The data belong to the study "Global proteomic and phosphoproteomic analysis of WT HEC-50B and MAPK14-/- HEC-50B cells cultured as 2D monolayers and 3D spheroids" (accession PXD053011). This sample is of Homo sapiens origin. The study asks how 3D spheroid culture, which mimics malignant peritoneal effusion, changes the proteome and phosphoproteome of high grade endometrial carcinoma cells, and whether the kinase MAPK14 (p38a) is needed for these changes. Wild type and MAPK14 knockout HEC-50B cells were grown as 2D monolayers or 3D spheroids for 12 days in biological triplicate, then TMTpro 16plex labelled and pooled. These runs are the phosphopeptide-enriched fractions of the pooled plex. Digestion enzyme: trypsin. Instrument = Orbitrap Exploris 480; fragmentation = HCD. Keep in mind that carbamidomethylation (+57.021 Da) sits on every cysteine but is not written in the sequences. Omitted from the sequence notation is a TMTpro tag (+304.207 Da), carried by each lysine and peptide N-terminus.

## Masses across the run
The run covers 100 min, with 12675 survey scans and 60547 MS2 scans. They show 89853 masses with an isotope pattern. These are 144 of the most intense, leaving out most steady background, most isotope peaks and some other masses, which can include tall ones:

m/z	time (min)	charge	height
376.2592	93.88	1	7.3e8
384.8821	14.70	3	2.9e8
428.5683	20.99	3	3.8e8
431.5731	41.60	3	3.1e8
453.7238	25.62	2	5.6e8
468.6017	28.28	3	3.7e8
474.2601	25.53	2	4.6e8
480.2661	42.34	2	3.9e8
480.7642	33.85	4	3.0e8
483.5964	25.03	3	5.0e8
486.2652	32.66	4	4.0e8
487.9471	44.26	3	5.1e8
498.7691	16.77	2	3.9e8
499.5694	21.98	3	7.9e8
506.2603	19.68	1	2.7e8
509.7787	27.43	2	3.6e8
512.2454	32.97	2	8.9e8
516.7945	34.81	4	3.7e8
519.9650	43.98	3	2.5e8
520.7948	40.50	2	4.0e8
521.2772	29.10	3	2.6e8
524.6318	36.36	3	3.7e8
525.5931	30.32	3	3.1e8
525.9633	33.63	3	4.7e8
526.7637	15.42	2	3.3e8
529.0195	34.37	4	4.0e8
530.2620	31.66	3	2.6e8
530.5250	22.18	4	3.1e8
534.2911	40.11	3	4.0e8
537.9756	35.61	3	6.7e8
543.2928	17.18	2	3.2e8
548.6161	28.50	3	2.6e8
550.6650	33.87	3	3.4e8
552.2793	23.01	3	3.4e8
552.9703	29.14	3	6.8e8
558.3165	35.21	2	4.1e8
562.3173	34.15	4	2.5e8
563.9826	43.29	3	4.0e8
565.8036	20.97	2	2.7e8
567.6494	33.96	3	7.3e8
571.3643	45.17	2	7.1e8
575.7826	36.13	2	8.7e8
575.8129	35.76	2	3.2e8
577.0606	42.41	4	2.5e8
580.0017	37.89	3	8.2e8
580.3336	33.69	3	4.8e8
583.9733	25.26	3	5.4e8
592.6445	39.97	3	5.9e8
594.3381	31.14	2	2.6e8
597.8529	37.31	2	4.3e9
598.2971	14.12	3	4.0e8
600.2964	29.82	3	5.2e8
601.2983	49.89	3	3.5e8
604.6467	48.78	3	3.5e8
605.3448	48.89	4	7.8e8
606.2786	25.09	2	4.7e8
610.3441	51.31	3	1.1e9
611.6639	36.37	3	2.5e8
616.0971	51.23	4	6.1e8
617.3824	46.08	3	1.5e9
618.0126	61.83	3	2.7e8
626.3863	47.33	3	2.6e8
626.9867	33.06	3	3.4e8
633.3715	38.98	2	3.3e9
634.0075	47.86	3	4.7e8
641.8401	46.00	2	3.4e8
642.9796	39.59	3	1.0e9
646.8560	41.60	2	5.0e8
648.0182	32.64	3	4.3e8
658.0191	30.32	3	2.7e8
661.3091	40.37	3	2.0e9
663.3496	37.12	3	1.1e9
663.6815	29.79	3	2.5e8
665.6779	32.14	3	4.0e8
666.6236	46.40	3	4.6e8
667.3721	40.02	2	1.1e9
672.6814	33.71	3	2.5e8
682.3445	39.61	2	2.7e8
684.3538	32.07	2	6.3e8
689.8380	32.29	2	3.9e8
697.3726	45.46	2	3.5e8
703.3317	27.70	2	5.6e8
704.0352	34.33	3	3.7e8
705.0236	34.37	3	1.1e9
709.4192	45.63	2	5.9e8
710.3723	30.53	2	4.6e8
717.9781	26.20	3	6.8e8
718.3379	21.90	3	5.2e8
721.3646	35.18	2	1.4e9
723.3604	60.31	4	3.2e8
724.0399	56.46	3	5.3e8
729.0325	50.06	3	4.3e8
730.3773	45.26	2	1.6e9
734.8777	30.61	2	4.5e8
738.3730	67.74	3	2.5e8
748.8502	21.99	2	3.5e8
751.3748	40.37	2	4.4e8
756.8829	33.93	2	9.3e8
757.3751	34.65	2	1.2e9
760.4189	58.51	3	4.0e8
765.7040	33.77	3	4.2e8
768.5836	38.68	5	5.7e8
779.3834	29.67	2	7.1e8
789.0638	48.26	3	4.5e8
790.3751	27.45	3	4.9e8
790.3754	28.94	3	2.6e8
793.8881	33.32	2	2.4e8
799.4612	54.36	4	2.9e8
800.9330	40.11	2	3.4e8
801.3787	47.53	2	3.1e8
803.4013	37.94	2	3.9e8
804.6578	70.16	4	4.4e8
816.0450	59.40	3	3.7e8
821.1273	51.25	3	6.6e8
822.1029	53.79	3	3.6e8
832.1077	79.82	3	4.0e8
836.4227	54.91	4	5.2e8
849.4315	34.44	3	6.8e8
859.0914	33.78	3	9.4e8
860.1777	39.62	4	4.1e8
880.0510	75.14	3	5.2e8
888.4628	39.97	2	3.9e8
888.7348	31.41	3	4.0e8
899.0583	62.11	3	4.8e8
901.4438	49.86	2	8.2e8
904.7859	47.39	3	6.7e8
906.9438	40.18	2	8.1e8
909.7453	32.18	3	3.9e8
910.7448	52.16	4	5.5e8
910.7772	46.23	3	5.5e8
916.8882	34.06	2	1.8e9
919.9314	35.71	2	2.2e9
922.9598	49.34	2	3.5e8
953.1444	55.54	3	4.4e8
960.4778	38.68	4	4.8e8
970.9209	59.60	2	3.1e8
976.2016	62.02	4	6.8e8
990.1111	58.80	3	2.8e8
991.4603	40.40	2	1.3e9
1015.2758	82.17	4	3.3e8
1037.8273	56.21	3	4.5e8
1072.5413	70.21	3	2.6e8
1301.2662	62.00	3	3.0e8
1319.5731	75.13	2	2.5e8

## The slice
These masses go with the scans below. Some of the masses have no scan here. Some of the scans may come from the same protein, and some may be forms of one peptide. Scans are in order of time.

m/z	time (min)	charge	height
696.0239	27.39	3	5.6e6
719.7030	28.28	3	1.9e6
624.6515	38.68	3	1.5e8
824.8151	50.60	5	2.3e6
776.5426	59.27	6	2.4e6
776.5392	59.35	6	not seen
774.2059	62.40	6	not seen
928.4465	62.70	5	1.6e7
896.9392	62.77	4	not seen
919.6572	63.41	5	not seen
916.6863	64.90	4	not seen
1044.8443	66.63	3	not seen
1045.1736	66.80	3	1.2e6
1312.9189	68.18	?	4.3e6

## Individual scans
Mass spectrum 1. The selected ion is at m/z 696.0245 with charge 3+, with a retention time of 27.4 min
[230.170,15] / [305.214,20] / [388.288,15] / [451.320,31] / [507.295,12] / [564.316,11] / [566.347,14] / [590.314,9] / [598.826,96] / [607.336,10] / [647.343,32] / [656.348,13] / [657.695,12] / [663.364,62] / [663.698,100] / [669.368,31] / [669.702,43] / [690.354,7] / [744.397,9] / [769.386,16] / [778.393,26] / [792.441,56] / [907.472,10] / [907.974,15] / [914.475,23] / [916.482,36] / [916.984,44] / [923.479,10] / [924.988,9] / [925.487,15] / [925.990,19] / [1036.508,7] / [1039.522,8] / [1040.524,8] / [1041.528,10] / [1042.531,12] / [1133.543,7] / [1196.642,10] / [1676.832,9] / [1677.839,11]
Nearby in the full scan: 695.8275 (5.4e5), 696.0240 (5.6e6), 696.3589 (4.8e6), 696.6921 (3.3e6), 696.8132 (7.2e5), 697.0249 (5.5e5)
Explained peaks: 305.21 (intact tag), 451.32 (y1), 507.30 (b6++), 564.32 (b7++), 566.35 (y2), 590.31 (b3-NH3), 598.83 (b8-H3PO4++), 607.34 (b3), 663.36 (p-H3PO4+++), 663.70 (p-H3PO4+++ M+1), 690.35 (p-NH3+++), 744.40 (b4), 769.39 (b11-H3PO4++), 792.44 (y4), 1196.64 (b8-H3PO4)
Peptide: SQSHLRNS(ph)PEDK (prob. 0.99)

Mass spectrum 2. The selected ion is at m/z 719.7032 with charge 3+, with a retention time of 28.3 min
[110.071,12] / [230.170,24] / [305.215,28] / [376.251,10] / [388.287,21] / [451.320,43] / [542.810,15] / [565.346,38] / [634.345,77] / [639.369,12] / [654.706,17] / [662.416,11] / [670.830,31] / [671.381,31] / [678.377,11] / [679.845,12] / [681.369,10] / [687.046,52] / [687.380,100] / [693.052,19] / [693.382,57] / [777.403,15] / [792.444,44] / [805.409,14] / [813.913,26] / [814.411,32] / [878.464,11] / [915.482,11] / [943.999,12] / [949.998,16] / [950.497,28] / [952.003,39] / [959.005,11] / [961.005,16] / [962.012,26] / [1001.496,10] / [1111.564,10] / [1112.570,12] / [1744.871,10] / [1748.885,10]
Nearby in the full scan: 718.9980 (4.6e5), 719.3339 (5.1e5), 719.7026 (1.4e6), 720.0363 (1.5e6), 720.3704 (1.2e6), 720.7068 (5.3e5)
Relative to scan 1, this peptide measures about 71.04 Da heavier. Shared peaks include that scan's y1 and y4. Shifted by that mass, divided by the ion's charge: scan 1's b3 to 678.38 (b4 here), b6++ to 542.81 (b7++ here).
Explained peaks: 110.07 (imm(H)), 305.22 (intact tag), 376.25 (b1), 451.32 (y1), 542.81 (b7++), 634.35 (b9-H3PO4++), 678.38 (b4), 687.05 (p-H3PO4+++), 687.38 (p-H3PO4+++ M+1), 792.44 (y4)
Peptide: ASQSHLRNS(ph)PEDK (prob. 0.80)

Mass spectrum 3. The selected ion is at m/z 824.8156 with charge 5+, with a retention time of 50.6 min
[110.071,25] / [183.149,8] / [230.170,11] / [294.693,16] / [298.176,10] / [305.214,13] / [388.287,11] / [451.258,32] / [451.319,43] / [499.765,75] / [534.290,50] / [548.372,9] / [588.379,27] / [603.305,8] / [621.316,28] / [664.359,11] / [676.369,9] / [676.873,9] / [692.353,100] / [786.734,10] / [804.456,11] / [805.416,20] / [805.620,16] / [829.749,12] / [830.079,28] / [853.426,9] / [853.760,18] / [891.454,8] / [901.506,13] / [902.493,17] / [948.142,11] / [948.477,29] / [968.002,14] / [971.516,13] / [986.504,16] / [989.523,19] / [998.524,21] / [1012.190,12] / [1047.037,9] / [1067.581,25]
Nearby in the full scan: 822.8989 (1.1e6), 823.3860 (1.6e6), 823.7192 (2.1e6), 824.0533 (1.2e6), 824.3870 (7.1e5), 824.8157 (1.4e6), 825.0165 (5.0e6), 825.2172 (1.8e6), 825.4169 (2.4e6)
Explained peaks: 110.07 (imm(H)), 294.69 (y2++), 298.18 (PLS internal), 305.21 (intact tag), 451.26 (y5++), 451.32 (y1), 534.29 (b3), 588.38 (y2), 603.31 (b4-H2O), 621.32 (b4), 664.36 (a5), 676.37 (y10-H3PO4++), 676.87 (y10-H3PO4++ M+1), 692.35 (b5), 786.73 (b18+++), 804.46 (y4), 829.75 (b19+++), 830.08 (b19+++ M+1), 853.43 (b20+++), 853.76 (b20+++ M+1), 901.51 (y5), 902.49 (b7), 948.14 (b23+++), 948.48 (b23+++ M+1), 968.00 (b14++), 971.52 (b8-H2O), 989.52 (b8), 1047.04 (b16++), 1067.58 (y7-H3PO4)
Peptide: GGDSAPLSPGDKEDASHQEALGNLPS(ph)PSEHK (prob. 0.99)

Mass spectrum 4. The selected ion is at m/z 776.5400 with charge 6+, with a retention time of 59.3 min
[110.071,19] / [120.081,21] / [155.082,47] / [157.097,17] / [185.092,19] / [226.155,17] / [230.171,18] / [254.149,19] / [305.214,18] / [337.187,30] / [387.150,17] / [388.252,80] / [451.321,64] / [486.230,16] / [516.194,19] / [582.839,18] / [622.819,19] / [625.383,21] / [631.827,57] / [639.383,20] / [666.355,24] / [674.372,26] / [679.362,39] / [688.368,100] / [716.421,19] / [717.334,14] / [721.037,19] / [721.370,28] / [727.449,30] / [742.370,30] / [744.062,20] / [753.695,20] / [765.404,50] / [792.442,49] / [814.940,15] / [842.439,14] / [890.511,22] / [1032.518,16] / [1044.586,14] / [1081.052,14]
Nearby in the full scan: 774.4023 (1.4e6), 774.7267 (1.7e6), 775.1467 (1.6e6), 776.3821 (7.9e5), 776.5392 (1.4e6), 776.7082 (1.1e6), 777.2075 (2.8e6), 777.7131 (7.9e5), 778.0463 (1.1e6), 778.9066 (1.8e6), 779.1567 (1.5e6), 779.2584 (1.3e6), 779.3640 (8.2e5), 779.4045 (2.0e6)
Explained peaks: 110.07 (imm(H)), 155.08 (PG internal), 157.10 (GV internal), 185.09 (SP internal), 254.15 (PGV internal), 305.21 (intact tag), 387.15 (PSSD internal), 451.32 (y1), 486.23 (b1), 516.19 (PSSDE internal), 582.84 (b8-H3PO4++), 622.82 (b8-H2O++), 631.83 (b8++), 639.38 (b9-H3PO4++), 679.36 (b9-H2O++), 688.37 (b9++), 716.42 (b11-H3PO4++), 765.40 (b11++), 792.44 (y4), 814.94 (b12++), 842.44 (y12-H3PO4++)
Peptide: T(ph)PPRDLPTIPGVTSPSSDEPPM(ox)EASQSHLRNS(ph)PEDK (prob. 0.35); else T(ph)PPRDLPTIPGVTSPSSDEPPM(ox)EASQS(ph)HLRNSPEDK (prob. 0.10); else T(ph)PPRDLPTIPGVTS(ph)PSSDEPPM(ox)EASQSHLRNSPEDK (prob. 0.05); else T(ph)PPRDLPTIPGVTSPSSDEPPM(ox)EAS(ph)QSHLRNSPEDK (prob. 0.05)
Localization is not certain.

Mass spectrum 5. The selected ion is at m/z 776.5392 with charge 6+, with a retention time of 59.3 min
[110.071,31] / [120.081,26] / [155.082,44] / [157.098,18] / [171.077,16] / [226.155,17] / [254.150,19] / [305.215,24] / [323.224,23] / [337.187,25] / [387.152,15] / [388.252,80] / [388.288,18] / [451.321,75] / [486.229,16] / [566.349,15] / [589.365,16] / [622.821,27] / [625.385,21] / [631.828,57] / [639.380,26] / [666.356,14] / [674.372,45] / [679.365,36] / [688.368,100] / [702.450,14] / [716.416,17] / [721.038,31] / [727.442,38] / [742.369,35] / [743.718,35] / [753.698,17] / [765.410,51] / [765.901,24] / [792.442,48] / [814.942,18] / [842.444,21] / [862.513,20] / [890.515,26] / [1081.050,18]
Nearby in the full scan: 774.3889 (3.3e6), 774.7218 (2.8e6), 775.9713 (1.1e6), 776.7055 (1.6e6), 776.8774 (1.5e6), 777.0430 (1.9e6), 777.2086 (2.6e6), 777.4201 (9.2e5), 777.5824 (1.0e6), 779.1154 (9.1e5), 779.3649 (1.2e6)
Compared with scan 1, the neutral mass is about 2568.14 Da heavier. The peaks in common include that scan's y1, y2 and y4.
Explained peaks: 110.07 (imm(H)), 155.08 (PG internal), 157.10 (GV internal), 254.15 (PGV internal), 305.22 (intact tag), 387.15 (PSSD internal), 451.32 (y1), 486.23 (b1), 566.35 (y2), 622.82 (b8-H2O++), 631.83 (b8++), 639.38 (b9-H3PO4++), 679.37 (b9-H2O++), 688.37 (b9++), 716.42 (b11-H3PO4++), 765.41 (b11++), 792.44 (y4), 814.94 (b12++), 842.44 (y12-H3PO4++)
Peptide: T(ph)PPRDLPTIPGVTSPSSDEPPM(ox)EASQSHLRNS(ph)PEDK (prob. 0.55); else T(ph)PPRDLPTIPGVTSPSSDEPPM(ox)EASQS(ph)HLRNSPEDK (prob. 0.10); else T(ph)PPRDLPTIPGVTS(ph)PSSDEPPM(ox)EASQSHLRNSPEDK (prob. 0.10); else T(ph)PPRDLPTIPGVTSPSSDEPPM(ox)EAS(ph)QSHLRNSPEDK (prob. 0.10)
Localization is not certain.

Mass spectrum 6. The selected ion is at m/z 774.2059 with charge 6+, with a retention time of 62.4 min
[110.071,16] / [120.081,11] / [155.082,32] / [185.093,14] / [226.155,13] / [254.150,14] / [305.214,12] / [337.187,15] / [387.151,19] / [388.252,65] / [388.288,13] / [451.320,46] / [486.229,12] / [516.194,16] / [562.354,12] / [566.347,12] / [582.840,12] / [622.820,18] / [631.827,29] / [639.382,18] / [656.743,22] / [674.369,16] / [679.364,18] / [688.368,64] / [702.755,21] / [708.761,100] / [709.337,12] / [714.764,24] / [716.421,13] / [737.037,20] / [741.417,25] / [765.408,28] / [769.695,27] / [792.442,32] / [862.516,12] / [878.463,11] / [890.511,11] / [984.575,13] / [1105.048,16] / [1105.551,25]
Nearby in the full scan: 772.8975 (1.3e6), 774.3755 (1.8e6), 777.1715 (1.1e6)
Explained peaks: 110.07 (imm(H)), 254.15 (PGV internal), 305.21 (intact tag), 387.15 (PSSD internal), 451.32 (y1), 486.23 (b1), 516.19 (PSSDE internal), 566.35 (y2), 582.84 (b8-H3PO4++), 622.82 (b8-H2O++), 631.83 (b8++), 639.38 (b9-H3PO4++), 679.36 (b9-H2O++), 688.37 (b9++), 716.42 (b11-H3PO4++), 765.41 (b11++), 769.70 (y17+++), 792.44 (y4), 1105.05 (y17-H3PO4++), 1105.55 (y17-H3PO4++ M+1)
Peptide: T(ph)PPRDLPTIPGVTSPSSDEPPMEASQSHLRNS(ph)PEDK at M+2 (prob. 0.30); else T(ph)PPRDLPTIPGVTS(ph)PSSDEPPMEASQSHLRNSPEDK at M+2 (prob. 0.10); else T(ph)PPRDLPTIPGVTSPSSDEPPMEASQS(ph)HLRNSPEDK at M+2 (prob. 0.05); else T(ph)PPRDLPTIPGVTSPSSDEPPMEAS(ph)QSHLRNSPEDK at M+2 (prob. 0.05)
Localization is not certain.

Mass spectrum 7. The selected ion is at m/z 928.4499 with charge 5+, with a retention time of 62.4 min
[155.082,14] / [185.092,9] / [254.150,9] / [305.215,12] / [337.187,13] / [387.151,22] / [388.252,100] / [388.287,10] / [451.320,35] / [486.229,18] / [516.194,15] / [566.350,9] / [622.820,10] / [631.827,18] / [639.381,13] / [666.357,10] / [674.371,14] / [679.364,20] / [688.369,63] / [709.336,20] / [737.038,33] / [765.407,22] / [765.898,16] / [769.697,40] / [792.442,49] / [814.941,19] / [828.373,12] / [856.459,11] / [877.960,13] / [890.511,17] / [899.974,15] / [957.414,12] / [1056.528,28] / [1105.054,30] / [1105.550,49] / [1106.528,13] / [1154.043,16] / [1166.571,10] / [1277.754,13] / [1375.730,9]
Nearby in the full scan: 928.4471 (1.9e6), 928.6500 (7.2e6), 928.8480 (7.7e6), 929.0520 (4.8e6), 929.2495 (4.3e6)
Compared with scan 1, the neutral mass is about 2552.16 Da heavier. The peaks in common include scan 1's y1, y2 and y4.
Explained peaks: 155.08 (PG internal), 185.09 (SP internal), 254.15 (PGV internal), 305.22 (intact tag), 387.15 (PSSD internal), 451.32 (y1), 486.23 (b1), 516.19 (PSSDE internal), 566.35 (y2), 622.82 (b8-H2O++), 631.83 (b8++), 639.38 (b9-H3PO4++), 679.36 (b9-H2O++), 688.37 (b9++), 765.41 (b11++), 769.70 (y17+++), 792.44 (y4), 814.94 (b12++), 856.46 (b13-H2O++), 877.96 (y13-H3PO4++), 899.97 (b14-H2O++), 1056.53 (y16-H3PO4++), 1105.05 (y17-H3PO4++), 1105.55 (y17-H3PO4++ M+1), 1154.04 (y17++), 1166.57 (b19++), 1277.75 (b9-H3PO4), 1375.73 (b9)
Peptide: T(ph)PPRDLPTIPGVTSPSSDEPPMEASQSHLRNS(ph)PEDK (prob. 0.60); else T(ph)PPRDLPTIPGVTSPSSDEPPMEAS(ph)QSHLRNSPEDK (prob. 0.15); else T(ph)PPRDLPTIPGVTSPSSDEPPMEASQS(ph)HLRNSPEDK (prob. 0.15)
Localization is not certain.

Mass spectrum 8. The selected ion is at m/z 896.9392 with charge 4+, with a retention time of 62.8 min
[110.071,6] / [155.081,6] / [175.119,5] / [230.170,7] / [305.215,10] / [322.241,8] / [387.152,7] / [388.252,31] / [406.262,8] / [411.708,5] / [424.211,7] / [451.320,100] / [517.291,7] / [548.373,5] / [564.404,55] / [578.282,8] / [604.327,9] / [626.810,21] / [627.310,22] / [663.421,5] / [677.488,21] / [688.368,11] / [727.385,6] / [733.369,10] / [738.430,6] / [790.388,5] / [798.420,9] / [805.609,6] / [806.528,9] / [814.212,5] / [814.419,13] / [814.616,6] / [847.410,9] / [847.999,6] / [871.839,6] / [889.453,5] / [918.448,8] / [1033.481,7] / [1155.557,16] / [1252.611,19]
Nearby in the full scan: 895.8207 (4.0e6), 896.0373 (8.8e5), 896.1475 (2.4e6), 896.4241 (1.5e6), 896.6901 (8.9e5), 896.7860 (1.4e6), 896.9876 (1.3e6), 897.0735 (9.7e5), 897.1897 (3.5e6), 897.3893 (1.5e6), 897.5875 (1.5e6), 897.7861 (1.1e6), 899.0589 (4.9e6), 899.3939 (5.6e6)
Explained peaks: 110.07 (imm(H)), 175.12 (y1), 305.22 (intact tag), 387.15 (PSSD internal), 406.26 (b1), 578.28 (y10++), 626.81 (y11++), 627.31 (y11++ M+1), 688.37 (b9++), 727.39 (y6), 798.42 (y7), 1155.56 (y10), 1252.61 (y11)
Peptide: TPPRDLPT(ph)IPGVTSPSSDEPPMEASQSHLR at M+1 (prob. 0.20); else TPPRDLPTIPGVTS(ph)PSSDEPPMEASQSHLR at M+1 (prob. 0.15); else T(ph)PPRDLPTIPGVTSPSSDEPPMEASQSHLR at M+1 (prob. 0.15)
Localization is not certain.

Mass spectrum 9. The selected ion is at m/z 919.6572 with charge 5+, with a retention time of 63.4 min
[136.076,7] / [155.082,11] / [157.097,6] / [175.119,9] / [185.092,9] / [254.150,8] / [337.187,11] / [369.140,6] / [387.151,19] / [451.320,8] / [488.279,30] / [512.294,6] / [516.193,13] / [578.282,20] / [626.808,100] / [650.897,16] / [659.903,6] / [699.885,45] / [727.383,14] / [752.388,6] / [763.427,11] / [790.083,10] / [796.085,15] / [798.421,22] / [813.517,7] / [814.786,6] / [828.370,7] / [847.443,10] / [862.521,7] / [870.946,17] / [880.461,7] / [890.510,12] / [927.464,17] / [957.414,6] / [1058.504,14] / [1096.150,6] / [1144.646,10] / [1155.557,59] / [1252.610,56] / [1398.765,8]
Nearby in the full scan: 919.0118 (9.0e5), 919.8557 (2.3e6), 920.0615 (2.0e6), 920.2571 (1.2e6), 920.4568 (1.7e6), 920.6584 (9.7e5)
Explained peaks: 155.08 (PG internal), 157.10 (GV internal), 175.12 (y1), 185.09 (SP internal), 254.15 (PGV internal), 387.15 (PSSD internal), 488.28 (b2-H3PO4), 512.29 (y4), 516.19 (PSSDE internal), 578.28 (y10++), 626.81 (y11++), 699.89 (b7-H3PO4++), 727.38 (y6), 796.09 (b15+++), 798.42 (y7), 847.44 (b17+++), 880.46 (b18+++), 927.46 (y8), 1058.50 (y9), 1144.65 (b15-H3PO4++), 1155.56 (y10), 1252.61 (y11), 1398.77 (b7-H3PO4)
Peptide: NS(ph)PVTKT(ph)PPRDLPTIPGVTSPSSDEPPMEASQSHLR (prob. 0.50); else NS(ph)PVTKTPPRDLPTIPGVTS(ph)PSSDEPPMEASQSHLR (prob. 0.15); else NS(ph)PVTKTPPRDLPTIPGVTSPSS(ph)DEPPMEASQSHLR (prob. 0.05); else NS(ph)PVT(ph)KTPPRDLPTIPGVTSPSSDEPPMEASQSHLR (prob. 0.05)
Localization is not certain.

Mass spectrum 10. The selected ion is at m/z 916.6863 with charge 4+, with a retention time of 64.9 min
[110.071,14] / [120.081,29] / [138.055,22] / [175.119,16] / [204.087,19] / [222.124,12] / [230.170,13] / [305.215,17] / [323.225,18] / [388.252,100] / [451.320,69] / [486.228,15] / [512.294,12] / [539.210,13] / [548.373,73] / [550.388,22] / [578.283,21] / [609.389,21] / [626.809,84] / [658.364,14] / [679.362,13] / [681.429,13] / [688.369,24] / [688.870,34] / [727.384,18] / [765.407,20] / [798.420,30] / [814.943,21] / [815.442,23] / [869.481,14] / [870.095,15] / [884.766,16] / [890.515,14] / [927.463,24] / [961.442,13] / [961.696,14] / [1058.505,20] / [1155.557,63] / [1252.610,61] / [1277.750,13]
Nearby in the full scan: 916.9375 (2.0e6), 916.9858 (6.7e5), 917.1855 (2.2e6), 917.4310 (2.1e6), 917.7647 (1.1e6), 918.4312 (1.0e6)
Explained peaks: 110.07 (imm(H)), 175.12 (y1), 305.22 (intact tag), 486.23 (b1), 512.29 (y4), 578.28 (y10++), 626.81 (y11++), 679.36 (b9-H2O++), 688.37 (b9++), 688.87 (b9++ M+1), 727.38 (y6), 765.41 (b11++), 798.42 (y7), 814.94 (b12++), 815.44 (b12++ M+1), 927.46 (y8), 1058.51 (y9), 1155.56 (y10), 1252.61 (y11), 1277.75 (b9-H3PO4)
Peptide: T(ph)PPRDLPTIPGVTS(ph)PSSDEPPMEASQSHLR (prob. 0.40); else T(ph)PPRDLPTIPGVTSPSS(ph)DEPPMEASQSHLR (prob. 0.20); else T(ph)PPRDLPTIPGVTSPS(ph)SDEPPMEASQSHLR (prob. 0.20); else T(ph)PPRDLPTIPGVT(ph)SPSSDEPPMEASQSHLR (prob. 0.05)
Localization is not certain.

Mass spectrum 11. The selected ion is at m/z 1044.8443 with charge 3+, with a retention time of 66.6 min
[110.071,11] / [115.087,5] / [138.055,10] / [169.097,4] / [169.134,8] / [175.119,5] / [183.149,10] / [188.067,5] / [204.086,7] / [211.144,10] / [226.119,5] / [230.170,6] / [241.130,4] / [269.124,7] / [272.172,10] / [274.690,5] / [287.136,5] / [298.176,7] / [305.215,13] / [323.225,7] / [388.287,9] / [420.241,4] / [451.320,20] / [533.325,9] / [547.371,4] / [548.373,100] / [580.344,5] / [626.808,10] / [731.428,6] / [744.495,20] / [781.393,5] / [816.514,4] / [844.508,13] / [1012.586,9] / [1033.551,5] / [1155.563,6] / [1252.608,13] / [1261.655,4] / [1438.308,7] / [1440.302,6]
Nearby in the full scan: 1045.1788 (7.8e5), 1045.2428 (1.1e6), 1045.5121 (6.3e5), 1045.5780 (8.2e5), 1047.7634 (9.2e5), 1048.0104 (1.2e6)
Explained peaks: 110.07 (imm(H)), 175.12 (y1), 269.12 (ASQ-H2O internal), 287.14 (ASQ internal), 305.22 (intact tag), 420.24 (b1), 533.33 (b2), 626.81 (y11++), 731.43 (b4), 781.39 (y7-NH3), 816.51 (a5), 844.51 (b5), 1155.56 (y10), 1252.61 (y11)
Peptide: DLPTIPGVTS(ph)PSSDEPPMEASQSHLR (prob. 0.50); else DLPTIPGVTSPSS(ph)DEPPMEASQSHLR (prob. 0.15); else DLPTIPGVTSPS(ph)SDEPPMEASQSHLR (prob. 0.15); else DLPTIPGVT(ph)SPSSDEPPMEASQSHLR (prob. 0.10)
Localization is not certain.

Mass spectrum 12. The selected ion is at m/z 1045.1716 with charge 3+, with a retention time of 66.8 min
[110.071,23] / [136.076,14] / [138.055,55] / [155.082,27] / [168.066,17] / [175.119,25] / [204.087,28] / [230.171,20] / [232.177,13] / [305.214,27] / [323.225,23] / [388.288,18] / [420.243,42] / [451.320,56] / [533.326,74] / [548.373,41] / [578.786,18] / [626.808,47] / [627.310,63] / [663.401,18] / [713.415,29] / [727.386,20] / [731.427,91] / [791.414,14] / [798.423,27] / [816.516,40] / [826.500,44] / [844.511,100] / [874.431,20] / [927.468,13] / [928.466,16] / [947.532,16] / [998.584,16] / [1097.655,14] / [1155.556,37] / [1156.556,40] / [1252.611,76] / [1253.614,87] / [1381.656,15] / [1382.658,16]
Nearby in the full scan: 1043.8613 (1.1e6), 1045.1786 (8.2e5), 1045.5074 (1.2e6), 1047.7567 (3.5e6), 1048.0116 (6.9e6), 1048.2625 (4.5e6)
Explained peaks: 110.07 (imm(H)), 155.08 (PG internal), 175.12 (y1), 305.21 (intact tag), 420.24 (b1), 533.33 (b2), 626.81 (y11++), 627.31 (y11++ M+1), 713.42 (b4-H2O), 727.39 (y6), 731.43 (b4), 798.42 (y7), 816.52 (a5), 826.50 (b5-H2O), 844.51 (b5), 927.47 (y8), 928.47 (y8 M+1), 998.58 (b7), 1097.66 (b8), 1155.56 (y10), 1156.56 (y10 M+1), 1252.61 (y11), 1253.61 (y11 M+1), 1381.66 (y12), 1382.66 (y12 M+1)
Peptide: DLPTIPGVTS(ph)PSSDEPPMEASQSHLR at M+1 (prob. 0.60); else DLPTIPGVTSPS(ph)SDEPPMEASQSHLR at M+1 (prob. 0.15); else DLPTIPGVTSPSS(ph)DEPPMEASQSHLR at M+1 (prob. 0.15); else DLPTIPGVT(ph)SPSSDEPPMEASQSHLR at M+1 (prob. 0.10)
Localization is not certain.

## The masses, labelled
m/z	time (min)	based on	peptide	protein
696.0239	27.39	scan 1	SQSHLRNS(ph)PEDK	EIF4EBP1
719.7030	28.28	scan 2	ASQSHLRNS(ph)PEDK (uncertain)	EIF4EBP1, if the peptide is right
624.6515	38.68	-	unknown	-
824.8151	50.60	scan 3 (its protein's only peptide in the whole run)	GGDSAPLSPGDKEDASHQEALGNLPS(ph)PSEHK	ARHGEF40 (rests on one peptide)
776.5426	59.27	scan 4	T(ph)PPRDLPTIPGVTSPSSDEPPM(ox)EASQSHLRNS(ph)PEDK (only a guess)	EIF4EBP1, if the peptide is right
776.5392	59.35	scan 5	T(ph)PPRDLPTIPGVTSPSSDEPPM(ox)EASQSHLRNS(ph)PEDK (uncertain)	EIF4EBP1, if the peptide is right
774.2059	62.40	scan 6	T(ph)PPRDLPTIPGVTSPSSDEPPMEASQSHLRNS(ph)PEDK at M+2 (only a guess)	EIF4EBP1, if the peptide is right
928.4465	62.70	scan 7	T(ph)PPRDLPTIPGVTSPSSDEPPMEASQSHLRNS(ph)PEDK (site uncertain)	EIF4EBP1
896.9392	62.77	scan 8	TPPRDLPT(ph)IPGVTSPSSDEPPMEASQSHLR at M+1 (only a guess)	EIF4EBP1, if the peptide is right
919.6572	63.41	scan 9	NS(ph)PVTKT(ph)PPRDLPTIPGVTSPSSDEPPMEASQSHLR (only a guess)	EIF4EBP1, if the peptide is right
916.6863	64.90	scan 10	T(ph)PPRDLPTIPGVTS(ph)PSSDEPPMEASQSHLR (site uncertain)	EIF4EBP1
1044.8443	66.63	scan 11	DLPTIPGVTS(ph)PSSDEPPMEASQSHLR (site uncertain)	EIF4EBP1
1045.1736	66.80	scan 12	DLPTIPGVTS(ph)PSSDEPPMEASQSHLR at M+1 (site uncertain)	EIF4EBP1
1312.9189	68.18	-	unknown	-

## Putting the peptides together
- Scans 1, 7, 10, 11 and 12: 4 peptides of Eukaryotic translation initiation factor 4E-binding protein 1 (EIF4EBP1, Q13541). These scans cover residues 70-105 of its 118 residues. Scans 2, 4, 5, 6, 8 and 9 may belong here too.